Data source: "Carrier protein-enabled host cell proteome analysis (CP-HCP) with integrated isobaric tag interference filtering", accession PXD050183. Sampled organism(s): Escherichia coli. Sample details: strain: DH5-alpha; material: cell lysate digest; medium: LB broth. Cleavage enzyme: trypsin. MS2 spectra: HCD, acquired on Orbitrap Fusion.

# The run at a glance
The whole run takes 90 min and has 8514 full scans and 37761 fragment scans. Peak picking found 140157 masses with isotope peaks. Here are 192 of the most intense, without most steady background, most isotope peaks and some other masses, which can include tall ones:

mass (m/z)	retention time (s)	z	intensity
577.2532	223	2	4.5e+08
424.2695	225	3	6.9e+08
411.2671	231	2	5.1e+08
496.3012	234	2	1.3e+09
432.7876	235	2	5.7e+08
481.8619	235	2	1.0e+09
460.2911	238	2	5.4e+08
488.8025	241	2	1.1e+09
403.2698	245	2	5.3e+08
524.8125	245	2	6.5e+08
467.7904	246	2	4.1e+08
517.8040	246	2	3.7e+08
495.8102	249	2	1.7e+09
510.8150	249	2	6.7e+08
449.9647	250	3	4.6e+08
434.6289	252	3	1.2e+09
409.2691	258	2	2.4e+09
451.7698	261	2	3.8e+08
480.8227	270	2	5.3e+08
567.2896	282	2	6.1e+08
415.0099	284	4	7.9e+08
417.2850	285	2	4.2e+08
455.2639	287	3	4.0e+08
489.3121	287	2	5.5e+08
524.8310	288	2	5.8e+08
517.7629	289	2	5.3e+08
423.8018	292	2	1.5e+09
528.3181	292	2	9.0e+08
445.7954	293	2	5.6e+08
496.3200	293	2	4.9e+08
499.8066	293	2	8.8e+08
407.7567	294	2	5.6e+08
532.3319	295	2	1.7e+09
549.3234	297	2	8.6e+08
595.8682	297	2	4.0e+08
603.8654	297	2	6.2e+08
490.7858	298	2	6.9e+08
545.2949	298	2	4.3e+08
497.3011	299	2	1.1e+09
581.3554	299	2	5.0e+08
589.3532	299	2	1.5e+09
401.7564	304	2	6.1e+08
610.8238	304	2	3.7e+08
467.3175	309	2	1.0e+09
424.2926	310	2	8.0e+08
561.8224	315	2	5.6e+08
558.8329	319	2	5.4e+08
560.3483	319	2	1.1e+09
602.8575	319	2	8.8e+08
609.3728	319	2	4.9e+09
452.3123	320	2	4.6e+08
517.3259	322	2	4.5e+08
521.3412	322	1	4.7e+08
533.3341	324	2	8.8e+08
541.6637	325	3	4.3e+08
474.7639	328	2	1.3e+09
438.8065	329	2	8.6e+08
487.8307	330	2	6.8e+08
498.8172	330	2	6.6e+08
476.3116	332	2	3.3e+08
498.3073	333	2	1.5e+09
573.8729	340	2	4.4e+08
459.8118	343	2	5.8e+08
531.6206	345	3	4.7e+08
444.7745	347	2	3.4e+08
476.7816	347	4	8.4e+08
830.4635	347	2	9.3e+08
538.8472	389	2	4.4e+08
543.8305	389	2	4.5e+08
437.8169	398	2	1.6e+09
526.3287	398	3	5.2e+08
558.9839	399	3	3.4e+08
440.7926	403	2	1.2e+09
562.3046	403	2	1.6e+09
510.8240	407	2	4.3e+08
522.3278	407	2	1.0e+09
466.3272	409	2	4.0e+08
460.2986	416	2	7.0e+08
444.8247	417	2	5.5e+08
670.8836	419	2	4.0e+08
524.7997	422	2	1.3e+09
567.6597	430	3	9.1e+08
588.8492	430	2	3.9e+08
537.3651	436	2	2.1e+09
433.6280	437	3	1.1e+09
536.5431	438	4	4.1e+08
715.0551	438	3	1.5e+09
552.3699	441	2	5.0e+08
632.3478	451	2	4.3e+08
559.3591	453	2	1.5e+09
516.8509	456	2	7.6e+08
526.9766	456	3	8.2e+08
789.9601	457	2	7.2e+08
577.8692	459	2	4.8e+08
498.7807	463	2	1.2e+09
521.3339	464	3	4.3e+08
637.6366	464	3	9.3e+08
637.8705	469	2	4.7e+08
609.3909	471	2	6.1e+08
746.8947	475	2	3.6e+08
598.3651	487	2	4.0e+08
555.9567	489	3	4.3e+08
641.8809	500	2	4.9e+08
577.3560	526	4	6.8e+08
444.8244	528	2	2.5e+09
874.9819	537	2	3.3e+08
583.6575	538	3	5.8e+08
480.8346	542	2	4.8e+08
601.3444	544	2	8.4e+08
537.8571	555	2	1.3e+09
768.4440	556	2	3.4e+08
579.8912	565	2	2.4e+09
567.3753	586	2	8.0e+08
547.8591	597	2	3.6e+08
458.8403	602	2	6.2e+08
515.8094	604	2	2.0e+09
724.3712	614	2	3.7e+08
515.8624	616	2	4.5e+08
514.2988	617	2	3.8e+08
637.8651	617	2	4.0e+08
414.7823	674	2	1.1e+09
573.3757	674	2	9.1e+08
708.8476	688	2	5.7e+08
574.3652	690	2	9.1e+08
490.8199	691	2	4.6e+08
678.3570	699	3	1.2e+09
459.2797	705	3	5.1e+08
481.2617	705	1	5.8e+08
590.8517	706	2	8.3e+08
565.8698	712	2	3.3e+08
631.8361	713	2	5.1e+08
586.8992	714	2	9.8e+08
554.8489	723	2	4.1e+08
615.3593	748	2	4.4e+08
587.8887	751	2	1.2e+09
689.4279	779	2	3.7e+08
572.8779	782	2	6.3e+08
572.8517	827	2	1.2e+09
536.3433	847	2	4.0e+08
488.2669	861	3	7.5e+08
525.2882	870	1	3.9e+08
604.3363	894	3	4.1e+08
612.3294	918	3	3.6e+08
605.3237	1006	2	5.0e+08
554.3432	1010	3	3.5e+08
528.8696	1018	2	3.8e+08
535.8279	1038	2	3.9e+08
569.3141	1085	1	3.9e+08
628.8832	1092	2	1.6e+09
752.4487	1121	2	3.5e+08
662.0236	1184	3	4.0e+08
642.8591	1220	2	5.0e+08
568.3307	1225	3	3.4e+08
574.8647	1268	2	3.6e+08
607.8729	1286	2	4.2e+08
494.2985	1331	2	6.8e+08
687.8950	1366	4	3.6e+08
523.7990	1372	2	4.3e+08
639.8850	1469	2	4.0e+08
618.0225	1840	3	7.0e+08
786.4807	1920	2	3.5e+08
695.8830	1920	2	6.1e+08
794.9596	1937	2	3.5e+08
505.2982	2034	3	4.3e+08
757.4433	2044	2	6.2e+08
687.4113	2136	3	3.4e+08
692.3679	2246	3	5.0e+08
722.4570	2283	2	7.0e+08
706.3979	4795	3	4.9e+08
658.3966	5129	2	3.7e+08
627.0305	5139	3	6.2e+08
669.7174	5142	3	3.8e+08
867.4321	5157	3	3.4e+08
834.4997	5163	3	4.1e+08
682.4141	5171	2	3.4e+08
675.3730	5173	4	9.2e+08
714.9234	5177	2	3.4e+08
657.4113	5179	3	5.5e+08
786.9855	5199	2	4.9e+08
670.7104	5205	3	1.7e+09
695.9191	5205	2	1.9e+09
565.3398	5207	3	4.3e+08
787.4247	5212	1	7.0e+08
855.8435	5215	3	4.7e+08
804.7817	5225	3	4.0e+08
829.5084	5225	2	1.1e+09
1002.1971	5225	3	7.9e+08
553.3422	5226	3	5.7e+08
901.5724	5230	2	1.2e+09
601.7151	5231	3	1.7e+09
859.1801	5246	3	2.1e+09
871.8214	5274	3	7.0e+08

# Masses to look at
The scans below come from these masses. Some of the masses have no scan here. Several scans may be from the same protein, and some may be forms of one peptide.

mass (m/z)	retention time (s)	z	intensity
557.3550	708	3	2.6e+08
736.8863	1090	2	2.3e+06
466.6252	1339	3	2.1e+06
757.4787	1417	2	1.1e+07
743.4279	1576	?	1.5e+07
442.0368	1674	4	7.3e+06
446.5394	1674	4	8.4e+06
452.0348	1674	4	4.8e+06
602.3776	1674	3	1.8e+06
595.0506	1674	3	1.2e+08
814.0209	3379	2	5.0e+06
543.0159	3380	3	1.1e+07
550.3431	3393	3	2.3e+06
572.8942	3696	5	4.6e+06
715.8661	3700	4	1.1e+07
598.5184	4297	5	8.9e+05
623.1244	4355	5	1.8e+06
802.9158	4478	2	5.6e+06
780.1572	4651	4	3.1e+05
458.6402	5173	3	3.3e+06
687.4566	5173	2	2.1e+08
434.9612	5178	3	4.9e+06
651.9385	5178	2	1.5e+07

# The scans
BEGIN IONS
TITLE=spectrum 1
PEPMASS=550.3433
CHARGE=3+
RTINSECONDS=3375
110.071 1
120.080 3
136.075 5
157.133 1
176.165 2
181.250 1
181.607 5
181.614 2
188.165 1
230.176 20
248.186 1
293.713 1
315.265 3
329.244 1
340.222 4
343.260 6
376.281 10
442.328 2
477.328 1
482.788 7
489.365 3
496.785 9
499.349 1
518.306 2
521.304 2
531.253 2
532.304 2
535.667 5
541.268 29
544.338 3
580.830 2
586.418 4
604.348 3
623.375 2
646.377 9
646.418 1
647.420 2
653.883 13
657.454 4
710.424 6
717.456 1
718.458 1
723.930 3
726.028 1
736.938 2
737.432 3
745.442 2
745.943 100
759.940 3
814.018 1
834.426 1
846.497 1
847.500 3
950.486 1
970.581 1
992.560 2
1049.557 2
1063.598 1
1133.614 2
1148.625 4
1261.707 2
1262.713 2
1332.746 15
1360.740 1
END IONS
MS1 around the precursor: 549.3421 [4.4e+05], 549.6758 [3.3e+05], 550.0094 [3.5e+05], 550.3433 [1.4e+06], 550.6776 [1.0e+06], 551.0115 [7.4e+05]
Peak annotations: y1 at 376.281, y2 at 489.365, y3 at 586.418, y3++ at 293.713, y4 at 657.454, y9++ at 604.348, y10++ at 653.883, b1 at 343.260, b2 at 442.328, b3 at 499.349, b7 at 992.560, b8 at 1063.598, a1 at 315.265, prec-H2O+++ at 544.338
Suggested sequence: (+229.16)-IVGLQTEAPLK(+229.16) plus a sodium ion in place of a proton (+21.982 Da), site not determined
ID confidence: 90%

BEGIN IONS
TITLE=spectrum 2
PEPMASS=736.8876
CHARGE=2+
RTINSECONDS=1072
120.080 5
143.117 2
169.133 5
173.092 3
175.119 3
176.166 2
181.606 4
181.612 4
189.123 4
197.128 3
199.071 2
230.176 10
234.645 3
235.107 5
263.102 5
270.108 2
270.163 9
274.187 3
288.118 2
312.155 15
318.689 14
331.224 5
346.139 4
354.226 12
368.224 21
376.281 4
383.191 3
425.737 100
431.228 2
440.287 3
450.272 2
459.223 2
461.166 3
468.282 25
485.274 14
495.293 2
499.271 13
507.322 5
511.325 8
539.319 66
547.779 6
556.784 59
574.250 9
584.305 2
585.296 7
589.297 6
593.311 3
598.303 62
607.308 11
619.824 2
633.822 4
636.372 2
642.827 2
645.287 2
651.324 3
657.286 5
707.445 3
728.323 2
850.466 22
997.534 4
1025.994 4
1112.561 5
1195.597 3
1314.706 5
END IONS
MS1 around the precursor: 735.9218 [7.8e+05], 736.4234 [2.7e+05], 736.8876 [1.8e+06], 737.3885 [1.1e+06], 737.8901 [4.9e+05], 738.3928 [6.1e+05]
Peak annotations: y2 at 189.123, b2 at 468.282, b3 at 539.319, b4 at 636.372, b6 at 850.466, b6++ at 425.737, b7 at 997.534, b7++ at 499.271, b8 at 1112.561, b8++ at 556.784, b9++ at 607.308, b10++ at 642.827, b2-H2O at 450.272, b8-H2O++ at 547.779, b9-H2O at 1195.597, b9-H2O++ at 598.303, b10-H2O++ at 633.822, a2 at 440.287, a3 at 511.325, int PV-CO at 169.133, int TA at 173.092, int PV at 197.128, int DF-CO at 235.107, int DF at 263.102, int DTA-H2O at 270.108, int DTA at 288.118, int PVD at 312.155, int APVD at 383.191, int PVDF at 459.223, int PVDFD at 574.250, F immonium at 120.080
Suggested sequence: (+229.16)-THAPVDFDTAVA
ID confidence: 99%

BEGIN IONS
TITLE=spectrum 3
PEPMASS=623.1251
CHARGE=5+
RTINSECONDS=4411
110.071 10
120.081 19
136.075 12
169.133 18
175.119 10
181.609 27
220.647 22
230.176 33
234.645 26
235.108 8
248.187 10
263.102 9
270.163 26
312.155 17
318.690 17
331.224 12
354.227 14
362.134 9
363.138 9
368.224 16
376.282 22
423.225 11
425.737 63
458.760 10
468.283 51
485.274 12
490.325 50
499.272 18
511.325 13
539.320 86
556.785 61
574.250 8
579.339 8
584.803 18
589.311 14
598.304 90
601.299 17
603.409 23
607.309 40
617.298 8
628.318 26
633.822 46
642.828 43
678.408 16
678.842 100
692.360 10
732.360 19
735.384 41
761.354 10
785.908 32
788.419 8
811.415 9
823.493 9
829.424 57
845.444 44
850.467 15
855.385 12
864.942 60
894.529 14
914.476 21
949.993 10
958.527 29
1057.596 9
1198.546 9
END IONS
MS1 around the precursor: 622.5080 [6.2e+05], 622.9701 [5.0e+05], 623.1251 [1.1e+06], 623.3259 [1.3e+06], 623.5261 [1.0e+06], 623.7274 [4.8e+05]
Against scan 2, the neutral mass is about 1638.83 Da heavier. The peaks in common include that scan's b2, b3, b6, b6++, b7++, b8++, b9++ and b10++.
Peak annotations: y1 at 376.282, y2 at 490.325, y3 at 603.409, y5 at 823.493, y6 at 894.529, y8++ at 584.803, y9++ at 628.318, y10++ at 678.842, y11++ at 735.384, y12++ at 785.908, y13++ at 829.424, y14++ at 864.942, y15++ at 914.476, y16++ at 949.993, b1 at 331.224, b2 at 468.283, b2++ at 234.645, b3 at 539.320, b3++ at 270.163, b4++ at 318.690, b5++ at 368.224, b6 at 850.467, b6++ at 425.737, b7++ at 499.272, b8++ at 556.785, b9++ at 607.309, b10++ at 642.828, b11++ at 692.360, b9-H2O++ at 598.304, b10-H2O++ at 633.822, a3 at 511.325, int DF-CO at 235.108, int DF at 263.102, int PVD at 312.155, int PVDFD at 574.250, H immonium at 110.071, F immonium at 120.081, Y immonium at 136.075
Suggested sequence: (+229.16)-THAPVDFDTAVASTITSHDAGYINK(+229.16) + a sodium ion in place of a proton (+21.982 Da) (site open)
ID confidence: 90%

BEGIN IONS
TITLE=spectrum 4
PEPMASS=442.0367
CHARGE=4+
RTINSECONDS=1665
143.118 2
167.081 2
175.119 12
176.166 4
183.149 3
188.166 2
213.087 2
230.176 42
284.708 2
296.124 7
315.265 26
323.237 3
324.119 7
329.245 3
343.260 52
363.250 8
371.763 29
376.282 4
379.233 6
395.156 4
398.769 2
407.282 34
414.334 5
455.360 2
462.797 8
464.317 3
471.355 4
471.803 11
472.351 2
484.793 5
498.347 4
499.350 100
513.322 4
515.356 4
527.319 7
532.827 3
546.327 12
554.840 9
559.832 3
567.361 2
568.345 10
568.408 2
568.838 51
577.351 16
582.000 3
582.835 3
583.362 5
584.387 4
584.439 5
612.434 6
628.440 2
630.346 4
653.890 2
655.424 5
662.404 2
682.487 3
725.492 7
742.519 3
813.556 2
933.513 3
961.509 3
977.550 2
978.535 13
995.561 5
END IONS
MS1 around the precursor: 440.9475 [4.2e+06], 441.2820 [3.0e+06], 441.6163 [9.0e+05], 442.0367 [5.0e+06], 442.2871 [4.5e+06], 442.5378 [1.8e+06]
Compared with scan 1, the neutral mass is about 116.11 Da heavier. Shared peaks include that scan's b1 and b3. Moved by the same mass, divided by the ion's charge: scan 1's y9++ to 662.404 (y10++ here).
Peak annotations: y1 at 175.119, y3++ at 323.237, y4 at 742.519, y4++ at 371.763, y5 at 813.556, y5++ at 407.282, y6++ at 471.803, y7++ at 513.322, y8++ at 577.351, y10++ at 662.404, b1 at 343.260, b3 at 499.350, b4 at 612.434, y2-NH3 at 515.356, y3-NH3 at 628.440, y4-NH3 at 725.492, y4-NH3++ at 363.250, y5-NH3++ at 398.769, y6-H2O++ at 462.797, y8-H2O++ at 568.345, y8-NH3++ at 568.838, y10-NH3++ at 653.890, a1 at 315.265, a2 at 414.334, a3 at 471.355, a4 at 584.439, int T(-18.01)E at 213.087, int PLK(+229.16) at 568.408
Suggested sequence: (+229.16)-IVGLQT(-18.01)EAPLK(+229.16)R
ID confidence: 60%
Alternative assignments: (+229.16)-IVGLQTE(-18.01)APLK(+229.16)R, 30%

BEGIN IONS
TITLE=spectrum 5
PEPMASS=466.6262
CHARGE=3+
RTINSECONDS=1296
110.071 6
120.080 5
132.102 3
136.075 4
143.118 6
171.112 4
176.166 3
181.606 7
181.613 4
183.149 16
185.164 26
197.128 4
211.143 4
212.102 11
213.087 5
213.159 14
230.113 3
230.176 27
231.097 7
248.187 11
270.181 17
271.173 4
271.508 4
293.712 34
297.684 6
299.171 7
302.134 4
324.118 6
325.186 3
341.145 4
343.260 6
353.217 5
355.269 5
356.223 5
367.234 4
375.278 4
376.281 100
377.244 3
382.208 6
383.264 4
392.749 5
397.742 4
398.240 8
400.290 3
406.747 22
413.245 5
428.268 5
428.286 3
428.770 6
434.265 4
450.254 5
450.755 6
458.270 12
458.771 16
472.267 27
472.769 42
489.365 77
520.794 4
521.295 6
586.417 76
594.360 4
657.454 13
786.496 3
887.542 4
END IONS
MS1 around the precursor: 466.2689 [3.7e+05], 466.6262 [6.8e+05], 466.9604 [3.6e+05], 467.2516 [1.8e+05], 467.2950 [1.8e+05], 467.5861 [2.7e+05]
Against scan 1, the neutral mass is about 251.15 Da lighter. Shared peaks include scan 1's y1, y2, y3, y3++ and y4.
Peak annotations: y1 at 376.281, y2 at 489.365, y3 at 586.417, y3++ at 293.712, y4 at 657.454, y5 at 786.496, y6 at 887.542, b2 at 213.159, b3 at 270.181, b4 at 383.264, b6-H2O at 594.360, a2 at 185.164, a4 at 355.269, int GL-CO at 143.118, int GL at 171.112, int PL-CO at 183.149, int PL at 211.143, int QT-H2O at 212.102, int TE-H2O at 213.087, int QT at 230.113, int TE at 231.097, int GLQ at 299.171, int VGLQ at 398.240
Suggested sequence: IVGLQTEAPLK(+229.16)
ID confidence: 99%

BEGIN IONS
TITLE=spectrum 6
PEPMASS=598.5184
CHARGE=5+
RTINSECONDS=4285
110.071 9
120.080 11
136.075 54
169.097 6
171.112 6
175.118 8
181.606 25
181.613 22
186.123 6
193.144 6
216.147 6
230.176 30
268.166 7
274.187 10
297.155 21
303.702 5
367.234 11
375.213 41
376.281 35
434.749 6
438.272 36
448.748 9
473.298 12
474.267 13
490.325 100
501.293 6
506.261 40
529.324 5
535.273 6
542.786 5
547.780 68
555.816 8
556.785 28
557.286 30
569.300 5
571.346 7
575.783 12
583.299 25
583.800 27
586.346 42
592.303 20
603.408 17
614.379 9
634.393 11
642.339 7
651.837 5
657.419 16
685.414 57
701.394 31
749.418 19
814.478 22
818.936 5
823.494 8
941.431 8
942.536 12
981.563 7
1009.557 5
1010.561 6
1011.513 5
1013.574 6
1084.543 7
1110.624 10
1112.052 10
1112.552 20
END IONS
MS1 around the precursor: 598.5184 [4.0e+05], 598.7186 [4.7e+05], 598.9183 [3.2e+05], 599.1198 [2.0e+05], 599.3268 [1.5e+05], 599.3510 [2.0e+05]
Against scan 3, the neutral mass is about 123.03 Da lighter. The peaks in common include that scan's y1, y2, y3 and y5.
Peak annotations: y1 at 376.281, y2 at 490.325, y3 at 603.408, y5 at 823.494, y7 at 1009.557, b1 at 367.234, b2 at 438.272, b3++ at 268.166, b4 at 634.393, b5 at 749.418, b5++ at 375.213, b6++ at 448.748, b7 at 1011.513, b7++ at 506.261, b8 at 1112.552, b8++ at 556.785, b9++ at 592.303, b20++ at 1112.052, y2-NH3 at 473.298, b8-H2O++ at 547.780, b9-H2O++ at 583.299, b14-H2O++ at 818.936, int AP at 169.097, int AV at 171.112, H immonium at 110.071, F immonium at 120.080, Y immonium at 136.075, b8++ isotope at 557.286, b9-H2O++ isotope at 583.800, y7 isotope at 1010.561
Suggested sequence: (+229.16)-HAPVDFDTAVASTITSHDAGYINK(+229.16)
ID confidence: 99%

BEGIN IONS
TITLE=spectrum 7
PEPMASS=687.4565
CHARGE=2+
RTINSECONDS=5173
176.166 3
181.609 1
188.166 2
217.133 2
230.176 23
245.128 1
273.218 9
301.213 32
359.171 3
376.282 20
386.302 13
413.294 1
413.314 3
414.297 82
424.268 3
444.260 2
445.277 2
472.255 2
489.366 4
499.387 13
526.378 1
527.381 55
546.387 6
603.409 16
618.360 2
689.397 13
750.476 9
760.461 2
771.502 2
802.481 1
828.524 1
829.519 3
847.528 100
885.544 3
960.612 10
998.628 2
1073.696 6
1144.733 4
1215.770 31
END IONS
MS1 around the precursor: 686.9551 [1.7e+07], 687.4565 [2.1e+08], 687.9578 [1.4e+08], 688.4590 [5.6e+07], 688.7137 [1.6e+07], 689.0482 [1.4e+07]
Peak annotations: y1 at 376.282, y2 at 489.366, y3 at 546.387, y4 at 603.409, y5 at 750.476, y6 at 847.528, y6++ at 424.268, y7 at 960.612, y8 at 1073.696, b1 at 301.213, b2 at 414.297, b3 at 527.381, b5 at 771.502, b6 at 828.524, b7 at 885.544, b8 at 998.628, a1 at 273.218, a2 at 386.302, a3 at 499.387, int PF-CO at 217.133, int PF at 245.128, int PFGG at 359.171, int PFGGI at 472.255
Suggested sequence: (+229.16)-ALIPFGGIK(+229.16)
ID confidence: 99%

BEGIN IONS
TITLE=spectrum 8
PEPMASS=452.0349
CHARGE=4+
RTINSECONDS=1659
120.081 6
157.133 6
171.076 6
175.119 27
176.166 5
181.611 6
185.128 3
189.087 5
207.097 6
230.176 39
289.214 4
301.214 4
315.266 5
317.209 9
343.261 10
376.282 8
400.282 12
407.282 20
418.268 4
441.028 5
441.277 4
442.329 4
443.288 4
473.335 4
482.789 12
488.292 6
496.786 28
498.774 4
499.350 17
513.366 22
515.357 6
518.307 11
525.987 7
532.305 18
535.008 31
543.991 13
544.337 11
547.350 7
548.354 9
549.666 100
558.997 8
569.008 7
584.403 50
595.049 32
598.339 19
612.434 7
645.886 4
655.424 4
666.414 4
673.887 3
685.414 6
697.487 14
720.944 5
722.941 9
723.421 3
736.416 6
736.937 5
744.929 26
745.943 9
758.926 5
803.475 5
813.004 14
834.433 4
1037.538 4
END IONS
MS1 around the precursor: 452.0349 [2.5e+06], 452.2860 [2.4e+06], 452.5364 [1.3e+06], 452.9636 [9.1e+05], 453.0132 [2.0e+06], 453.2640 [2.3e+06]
Compared with scan 1, the neutral mass is about 156.10 Da heavier. The peaks in common include scan 1's b1, b2 and b3.
Peak annotations: y1 at 175.119, y5++ at 407.282, y6++ at 482.789, y11+++ at 488.292, b1 at 343.261, b2 at 442.329, b3 at 499.350, b4 at 612.434, y2-NH3 at 515.357, y10-NH3++ at 673.887, y11-H2O++ at 722.941, y11-NH3++ at 723.421, a1 at 315.266
Suggested sequence: (+229.16)-IVGLQTEAPLK(+229.16)R with a sodium ion in place of a proton (+21.982 Da) (unlocalised)
ID confidence: 90%

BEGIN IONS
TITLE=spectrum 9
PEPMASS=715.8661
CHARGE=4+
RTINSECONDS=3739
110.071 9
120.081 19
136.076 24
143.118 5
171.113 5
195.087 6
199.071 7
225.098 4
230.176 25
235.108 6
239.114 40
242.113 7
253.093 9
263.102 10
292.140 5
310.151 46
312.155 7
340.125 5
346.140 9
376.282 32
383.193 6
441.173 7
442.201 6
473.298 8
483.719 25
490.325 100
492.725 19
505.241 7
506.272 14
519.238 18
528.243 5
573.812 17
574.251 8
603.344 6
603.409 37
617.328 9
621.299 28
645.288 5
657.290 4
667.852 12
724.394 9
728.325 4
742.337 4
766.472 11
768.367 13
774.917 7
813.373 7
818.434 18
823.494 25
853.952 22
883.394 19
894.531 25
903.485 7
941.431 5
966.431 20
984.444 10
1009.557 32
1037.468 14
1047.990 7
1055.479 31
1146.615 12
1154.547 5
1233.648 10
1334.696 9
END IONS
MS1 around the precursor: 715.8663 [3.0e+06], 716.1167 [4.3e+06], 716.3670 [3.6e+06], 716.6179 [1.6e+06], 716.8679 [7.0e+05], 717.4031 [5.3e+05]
Against scan 6, this peptide measures about 128.12 Da lighter. Shared peaks include scan 6's y1, y2, y3, y5 and y7. Shifted by that mass: that scan's b1 to 239.114 (b2 here), b2 to 310.151 (b3 here), b4 to 506.272 (b5 here), b5 to 621.299 (b6 here), b7 to 883.394 (b8 here).
Peak annotations: y1 at 376.282, y2 at 490.325, y3 at 603.409, y4 at 766.472, y5 at 823.494, y6 at 894.531, y7 at 1009.557, y8 at 1146.615, y8++ at 573.812, y9 at 1233.648, y9++ at 617.328, y10 at 1334.696, y10++ at 667.852, y11++ at 724.394, y12++ at 774.917, y13++ at 818.434, y14++ at 853.952, y15++ at 903.485, b2 at 239.114, b3 at 310.151, b5 at 506.272, b6 at 621.299, b7 at 768.367, b8 at 883.394, b8++ at 442.201, b9 at 984.444, b9++ at 492.725, b10 at 1055.479, b10++ at 528.243, b11 at 1154.547, b21++ at 1047.990, y2-NH3 at 473.298, b3-H2O at 292.140, b9-H2O at 966.431, b9-H2O++ at 483.719, b10-H2O at 1037.468, b10-H2O++ at 519.238, int AV-CO at 143.118, int AV at 171.113, int SH at 225.098, int DF-CO at 235.108, int HD at 253.093, int DF at 263.102, int PVD at 312.155, int SHD at 340.125, int APVD at 383.193, int TSHD at 441.173, int PVDFD at 574.251, H immonium at 110.071, F immonium at 120.081, Y immonium at 136.076
Suggested sequence: THAPVDFDTAVASTITSHDAGYINK(+229.16)
ID confidence: 99%

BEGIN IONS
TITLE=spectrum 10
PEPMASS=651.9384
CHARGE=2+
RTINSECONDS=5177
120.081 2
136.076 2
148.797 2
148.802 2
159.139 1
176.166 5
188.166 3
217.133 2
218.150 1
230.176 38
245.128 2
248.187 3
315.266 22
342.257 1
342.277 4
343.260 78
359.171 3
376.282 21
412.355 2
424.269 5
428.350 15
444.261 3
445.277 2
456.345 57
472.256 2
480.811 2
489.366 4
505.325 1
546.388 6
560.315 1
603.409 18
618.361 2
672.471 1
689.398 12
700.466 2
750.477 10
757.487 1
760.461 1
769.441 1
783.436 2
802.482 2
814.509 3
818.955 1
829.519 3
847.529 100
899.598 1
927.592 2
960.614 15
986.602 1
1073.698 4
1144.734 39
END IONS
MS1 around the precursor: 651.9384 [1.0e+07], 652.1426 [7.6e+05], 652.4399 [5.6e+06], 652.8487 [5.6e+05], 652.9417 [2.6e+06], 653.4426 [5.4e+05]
Compared with scan 7, this peptide measures about 71.04 Da lighter. The peaks in common include scan 7's y1, y2, y3, y4, y5, y6, y6++ and y7. Shifted by that mass: scan 7's b2 to 343.260 (b1 here), b3 to 456.345 (b2 here), b5 to 700.466 (b4 here), b6 to 757.487 (b5 here), b7 to 814.509 (b6 here).
Peak annotations: y1 at 376.282, y2 at 489.366, y3 at 546.388, y4 at 603.409, y5 at 750.477, y6 at 847.529, y6++ at 424.269, y7 at 960.614, y7++ at 480.811, b1 at 343.260, b2 at 456.345, b4 at 700.466, b5 at 757.487, b6 at 814.509, b7 at 927.592, a1 at 315.266, a2 at 428.350, a4 at 672.471, a7 at 899.598, int PF-CO at 217.133, int PF at 245.128, int PFGG at 359.171, F immonium at 120.081
Suggested sequence: (+229.16)-LIPFGGIK(+229.16)
ID confidence: 99%

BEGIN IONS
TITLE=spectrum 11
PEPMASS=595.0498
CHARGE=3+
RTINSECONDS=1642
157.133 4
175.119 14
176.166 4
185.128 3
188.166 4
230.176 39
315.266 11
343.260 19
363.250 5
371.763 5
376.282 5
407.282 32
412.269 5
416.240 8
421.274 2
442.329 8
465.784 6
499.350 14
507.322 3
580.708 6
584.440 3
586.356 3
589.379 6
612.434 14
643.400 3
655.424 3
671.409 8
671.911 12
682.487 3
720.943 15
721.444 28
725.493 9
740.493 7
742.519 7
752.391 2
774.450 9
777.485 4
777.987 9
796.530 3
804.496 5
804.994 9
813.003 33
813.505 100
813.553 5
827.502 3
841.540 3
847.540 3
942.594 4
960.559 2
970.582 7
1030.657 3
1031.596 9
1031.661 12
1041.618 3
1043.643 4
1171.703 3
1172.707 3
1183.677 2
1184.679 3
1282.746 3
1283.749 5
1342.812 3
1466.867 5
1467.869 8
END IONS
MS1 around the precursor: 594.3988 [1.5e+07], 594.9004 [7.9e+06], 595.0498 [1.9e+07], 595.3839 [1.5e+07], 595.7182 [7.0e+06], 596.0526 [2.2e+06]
Compared with scan 8, this peptide measures about 21.98 Da lighter. The peaks in common include scan 8's b1, b2, b3, b4, y1 and y5++.
Peak annotations: y1 at 175.119, y4 at 742.519, y4++ at 371.763, y5 at 813.553, y5++ at 407.282, y6 at 942.594, y7 at 1043.643, y8 at 1171.703, y8++ at 586.356, y10++ at 671.409, y11++ at 720.943, b1 at 343.260, b2 at 442.329, b3 at 499.350, b4 at 612.434, b5 at 740.493, b6 at 841.540, b7 at 970.582, b8 at 1041.618, y4-NH3 at 725.493, y4-NH3++ at 363.250, y5-NH3 at 796.530, a1 at 315.266, a4 at 584.440, prec-NH3+++ at 589.379, y10++ isotope at 671.911, y8 isotope at 1172.707
Suggested sequence: (+229.16)-IVGLQTEAPLK(+229.16)R
ID confidence: 99%

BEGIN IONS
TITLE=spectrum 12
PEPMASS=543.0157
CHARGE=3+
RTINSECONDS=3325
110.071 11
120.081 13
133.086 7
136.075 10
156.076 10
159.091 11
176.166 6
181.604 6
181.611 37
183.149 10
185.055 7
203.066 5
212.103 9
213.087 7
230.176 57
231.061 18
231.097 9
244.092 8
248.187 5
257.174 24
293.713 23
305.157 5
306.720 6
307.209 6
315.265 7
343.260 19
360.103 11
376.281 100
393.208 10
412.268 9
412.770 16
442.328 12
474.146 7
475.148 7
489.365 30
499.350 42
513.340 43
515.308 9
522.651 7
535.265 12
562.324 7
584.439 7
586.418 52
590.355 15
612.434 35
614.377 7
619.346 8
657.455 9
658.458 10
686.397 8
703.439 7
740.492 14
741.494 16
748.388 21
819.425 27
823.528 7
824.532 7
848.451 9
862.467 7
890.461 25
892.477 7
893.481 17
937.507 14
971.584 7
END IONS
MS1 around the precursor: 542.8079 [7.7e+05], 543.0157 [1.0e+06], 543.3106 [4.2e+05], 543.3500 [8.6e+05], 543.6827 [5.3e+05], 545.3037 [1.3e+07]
Relative to scan 5, the neutral mass is about 229.17 Da heavier. The peaks in common include that scan's y1, y2, y3, y3++ and y4. Moved by the same mass: that scan's b2 to 442.328, b3 to 499.350, b4 to 612.434.
Peak annotations: y1 at 376.281, y2 at 489.365, y3 at 586.418, y3++ at 293.713, y4 at 657.455, b1 at 343.260, b2 at 442.328, b3 at 499.350, b4 at 612.434, b5 at 740.492, b6-H2O at 823.528, a1 at 315.265, a4 at 584.439, b6-H2O isotope at 824.532
Suggested sequence: (+229.16)-IVGLQTEAPLK(+229.16)
ID confidence: 99%

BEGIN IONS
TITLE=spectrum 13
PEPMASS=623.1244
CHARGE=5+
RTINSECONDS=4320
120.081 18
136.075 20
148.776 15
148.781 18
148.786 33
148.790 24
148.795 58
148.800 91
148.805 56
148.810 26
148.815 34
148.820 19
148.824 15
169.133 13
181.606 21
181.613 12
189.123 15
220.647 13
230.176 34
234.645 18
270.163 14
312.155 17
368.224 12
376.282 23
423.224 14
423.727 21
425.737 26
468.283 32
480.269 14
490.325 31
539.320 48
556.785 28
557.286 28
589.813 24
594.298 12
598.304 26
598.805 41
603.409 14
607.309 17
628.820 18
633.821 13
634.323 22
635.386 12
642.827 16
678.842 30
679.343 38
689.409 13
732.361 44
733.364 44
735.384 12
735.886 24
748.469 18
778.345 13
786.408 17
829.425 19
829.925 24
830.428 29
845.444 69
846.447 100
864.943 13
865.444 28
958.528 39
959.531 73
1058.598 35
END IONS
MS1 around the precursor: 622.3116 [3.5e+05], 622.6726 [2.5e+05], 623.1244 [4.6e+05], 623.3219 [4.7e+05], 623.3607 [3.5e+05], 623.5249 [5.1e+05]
Same precursor as scan 3, but 2 min earlier. The peaks in common include scan 3's b10++, y1, y2, y3, y10++, y11++, y13++ and y14++.
Peak annotations: y1 at 376.282, y2 at 490.325, y3 at 603.409, y10++ at 678.842, y11++ at 735.384, y13++ at 829.425, y14++ at 864.943, b2 at 468.283, b2++ at 234.645, b3 at 539.320, b3++ at 270.163, b5++ at 368.224, b6++ at 425.737, b8++ at 556.785, b9++ at 607.309, b10++ at 642.827, b9-H2O++ at 598.304, b10-H2O++ at 633.821, int PVD at 312.155, F immonium at 120.081, Y immonium at 136.075, b8++ isotope at 557.286, y10++ isotope at 679.343, y13++ isotope at 829.925, y13++ 2nd isotope at 830.428
Suggested sequence: (+229.16)-THAPVDFDTAVASTITSHDAGYINK(+229.16) plus a sodium ion in place of a proton (+21.982 Da), site not determined
ID confidence: 90%

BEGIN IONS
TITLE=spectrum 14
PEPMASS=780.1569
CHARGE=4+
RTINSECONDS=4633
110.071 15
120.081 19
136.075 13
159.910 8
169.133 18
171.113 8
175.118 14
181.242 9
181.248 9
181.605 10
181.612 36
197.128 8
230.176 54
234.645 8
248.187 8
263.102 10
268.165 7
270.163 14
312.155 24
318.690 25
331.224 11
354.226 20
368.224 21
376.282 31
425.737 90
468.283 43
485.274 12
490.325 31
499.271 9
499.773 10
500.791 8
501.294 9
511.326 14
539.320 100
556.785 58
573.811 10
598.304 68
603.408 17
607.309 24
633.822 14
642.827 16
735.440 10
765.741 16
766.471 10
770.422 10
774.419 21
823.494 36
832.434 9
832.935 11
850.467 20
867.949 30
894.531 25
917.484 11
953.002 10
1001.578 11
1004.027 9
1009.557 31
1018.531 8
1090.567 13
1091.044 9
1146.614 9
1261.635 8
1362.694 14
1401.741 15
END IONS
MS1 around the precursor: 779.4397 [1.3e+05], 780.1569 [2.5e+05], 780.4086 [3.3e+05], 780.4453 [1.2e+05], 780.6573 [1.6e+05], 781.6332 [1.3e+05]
Against scan 9, the neutral mass is about 257.16 Da heavier. Shared peaks include scan 9's y2, y3, y4, y5, y6, y7, y8 and y8++.
Peak annotations: y1 at 376.282, y2 at 490.325, y3 at 603.408, y4 at 766.471, y5 at 823.494, y6 at 894.531, y7 at 1009.557, y8 at 1146.614, y8++ at 573.811, y9 at 1261.635, y10 at 1362.694, y13++ at 832.434, y14++ at 867.949, y15++ at 917.484, y16++ at 953.002, b1 at 331.224, b2 at 468.283, b2++ at 234.645, b3 at 539.320, b3++ at 270.163, b4++ at 318.690, b5 at 735.440, b5++ at 368.224, b6 at 850.467, b6++ at 425.737, b7++ at 499.271, b8++ at 556.785, b9++ at 607.309, b10++ at 642.827, b9-H2O++ at 598.304, b10-H2O++ at 633.822, a3 at 511.326, int PV-CO at 169.133, int AV at 171.113, int PV at 197.128, int DF at 263.102, int APV at 268.165, int PVD at 312.155, H immonium at 110.071, F immonium at 120.081, Y immonium at 136.075, b7++ isotope at 499.773, y13++ isotope at 832.935
Suggested sequence: (+229.16)-THAPVDFDTAVASTITS(+27.99)HDAGYINK(+229.16)
ID confidence: 70%
Alternative assignments: (+229.16)-THAPVDFDTAVASTIT(+27.99)SHDAGYINK(+229.16), 15%; none of these, 15%

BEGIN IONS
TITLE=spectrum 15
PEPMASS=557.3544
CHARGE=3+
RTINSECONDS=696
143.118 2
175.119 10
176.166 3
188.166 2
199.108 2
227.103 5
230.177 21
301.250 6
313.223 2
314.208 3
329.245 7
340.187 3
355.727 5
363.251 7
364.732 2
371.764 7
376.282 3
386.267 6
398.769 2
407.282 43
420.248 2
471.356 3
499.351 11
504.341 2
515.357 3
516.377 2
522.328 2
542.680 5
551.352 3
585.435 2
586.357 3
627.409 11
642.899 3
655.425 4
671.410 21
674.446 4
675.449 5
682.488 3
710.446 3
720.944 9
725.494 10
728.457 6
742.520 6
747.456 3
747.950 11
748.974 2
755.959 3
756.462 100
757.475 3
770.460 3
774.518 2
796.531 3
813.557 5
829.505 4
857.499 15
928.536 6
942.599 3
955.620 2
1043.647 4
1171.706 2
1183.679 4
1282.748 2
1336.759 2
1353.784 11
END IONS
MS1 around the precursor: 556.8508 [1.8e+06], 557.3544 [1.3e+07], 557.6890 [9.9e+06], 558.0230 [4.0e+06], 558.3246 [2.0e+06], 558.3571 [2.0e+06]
Compared with scan 11, this peptide measures about 113.09 Da lighter. Shared peaks include that scan's y4++, y5, y5++, y6, y7, y8, y8++ and y10++. Moved by the same mass: that scan's b2 to 329.245 (b1 here), b3 to 386.267 (b2 here), b4 to 499.351 (b3 here), b5 to 627.409 (b4 here), b6 to 728.457 (b5 here).
Peak annotations: y1 at 175.119, y4 at 742.520, y4++ at 371.764, y5 at 813.557, y5++ at 407.282, y6 at 942.599, y7 at 1043.647, y7++ at 522.328, y8 at 1171.706, y8++ at 586.357, y9++ at 642.899, y10++ at 671.410, b1 at 329.245, b2 at 386.267, b3 at 499.351, b4 at 627.409, b5 at 728.457, b6 at 857.499, b7 at 928.536, y2-NH3 at 515.357, y4-NH3 at 725.494, y4-NH3++ at 363.251, y5-NH3 at 796.531, y5-NH3++ at 398.769, b5-H2O at 710.446, a1 at 301.250, a3 at 471.356, a6 at 829.505, prec-H2O+++ at 551.352
Suggested sequence: (+229.16)-VGLQTEAPLK(+229.16)R
ID confidence: 99%

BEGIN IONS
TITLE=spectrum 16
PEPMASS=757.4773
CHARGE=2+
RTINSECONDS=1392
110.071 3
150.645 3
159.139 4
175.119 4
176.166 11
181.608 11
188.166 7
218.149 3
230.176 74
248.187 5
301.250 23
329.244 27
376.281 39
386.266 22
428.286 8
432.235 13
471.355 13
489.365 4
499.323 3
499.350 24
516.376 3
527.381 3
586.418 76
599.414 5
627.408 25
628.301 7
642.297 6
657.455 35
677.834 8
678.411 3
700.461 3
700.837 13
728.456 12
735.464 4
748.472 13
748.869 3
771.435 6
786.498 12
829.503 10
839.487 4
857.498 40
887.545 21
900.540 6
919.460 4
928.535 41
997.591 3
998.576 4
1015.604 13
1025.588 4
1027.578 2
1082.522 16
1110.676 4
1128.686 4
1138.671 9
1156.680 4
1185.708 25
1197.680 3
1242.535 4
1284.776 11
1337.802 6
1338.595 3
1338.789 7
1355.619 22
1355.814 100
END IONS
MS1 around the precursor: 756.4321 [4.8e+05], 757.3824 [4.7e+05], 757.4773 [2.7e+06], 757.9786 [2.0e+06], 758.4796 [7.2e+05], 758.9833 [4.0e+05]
Compared with scan 12, the neutral mass is about 113.09 Da lighter. Recurring here: scan 12's y1, y2, y3 and y4. Moved by the same mass: scan 12's b2 to 329.244 (b1 here), b3 to 386.266 (b2 here), b4 to 499.350 (b3 here), b5 to 627.408 (b4 here).
Peak annotations: y1 at 376.281, y2 at 489.365, y3 at 586.418, y4 at 657.455, y5 at 786.498, y6 at 887.545, y7 at 1015.604, y8 at 1128.686, y9 at 1185.708, b1 at 329.244, b2 at 386.266, b3 at 499.350, b4 at 627.408, b5 at 728.456, b6 at 857.498, b7 at 928.535, b8 at 1025.588, b9 at 1138.671, y7-H2O at 997.591, y7-NH3 at 998.576, y8-H2O at 1110.676, b6-H2O at 839.487, a1 at 301.250, a3 at 471.355, a4 at 599.414, a5 at 700.461, a6 at 829.503, a7 at 900.540, prec-H2O++ at 748.472
Suggested sequence: (+229.16)-VGLQTEAPLK(+229.16)
ID confidence: 99%

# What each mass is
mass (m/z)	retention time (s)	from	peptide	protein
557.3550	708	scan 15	(+229.16)-VGLQTEAPLK(+229.16)R	pflB
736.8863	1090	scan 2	(+229.16)-THAPVDFDTAVA	pflB
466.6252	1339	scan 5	IVGLQTEAPLK(+229.16)	pflB
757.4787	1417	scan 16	(+229.16)-VGLQTEAPLK(+229.16)	pflB
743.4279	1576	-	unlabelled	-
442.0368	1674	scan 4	(+229.16)-IVGLQT(-18.01)EAPLK(+229.16)R (site uncertain)	pflB
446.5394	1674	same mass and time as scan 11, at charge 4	(+229.16)-IVGLQTEAPLK(+229.16)R	pflB
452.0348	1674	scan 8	(+229.16)-IVGLQTEAPLK(+229.16)R, carrying a sodium ion in place of a proton (+21.982 Da) at an undetermined site	pflB
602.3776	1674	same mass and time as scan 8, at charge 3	(+229.16)-IVGLQTEAPLK(+229.16)R with a sodium ion in place of a proton (+21.982 Da) (unlocalised)	pflB
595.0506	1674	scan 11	(+229.16)-IVGLQTEAPLK(+229.16)R	pflB
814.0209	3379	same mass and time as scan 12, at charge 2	(+229.16)-IVGLQTEAPLK(+229.16)	pflB
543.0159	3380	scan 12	(+229.16)-IVGLQTEAPLK(+229.16)	pflB
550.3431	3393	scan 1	(+229.16)-IVGLQTEAPLK(+229.16) with a sodium ion in place of a proton (+21.982 Da) (unlocalised)	pflB
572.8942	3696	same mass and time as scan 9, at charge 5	THAPVDFDTAVASTITSHDAGYINK(+229.16)	pflB
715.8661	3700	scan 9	THAPVDFDTAVASTITSHDAGYINK(+229.16)	pflB
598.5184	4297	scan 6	(+229.16)-HAPVDFDTAVASTITSHDAGYINK(+229.16)	pflB
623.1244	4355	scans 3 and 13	(+229.16)-THAPVDFDTAVASTITSHDAGYINK(+229.16) and a sodium ion in place of a proton (+21.982 Da), position not fixed by the fragments	pflB
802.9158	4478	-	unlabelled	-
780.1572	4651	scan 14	(+229.16)-THAPVDFDTAVASTITS(+27.99)HDAGYINK(+229.16) (site uncertain)	pflB
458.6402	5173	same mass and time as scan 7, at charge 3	(+229.16)-ALIPFGGIK(+229.16)	pflB
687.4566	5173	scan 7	(+229.16)-ALIPFGGIK(+229.16)	pflB
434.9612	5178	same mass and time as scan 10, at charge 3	(+229.16)-LIPFGGIK(+229.16)	pflB
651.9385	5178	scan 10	(+229.16)-LIPFGGIK(+229.16)	pflB

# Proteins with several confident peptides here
- Scans 1, 2, 3, 4, 5, 6, 7, 8, 9, 10, 11, 12, 13, 14, 15 and 16: 9 peptides of Formate acetyltransferase 1 (pflB, P09373). These scans cover residues 68-92 and 97-117 of its 760 residues.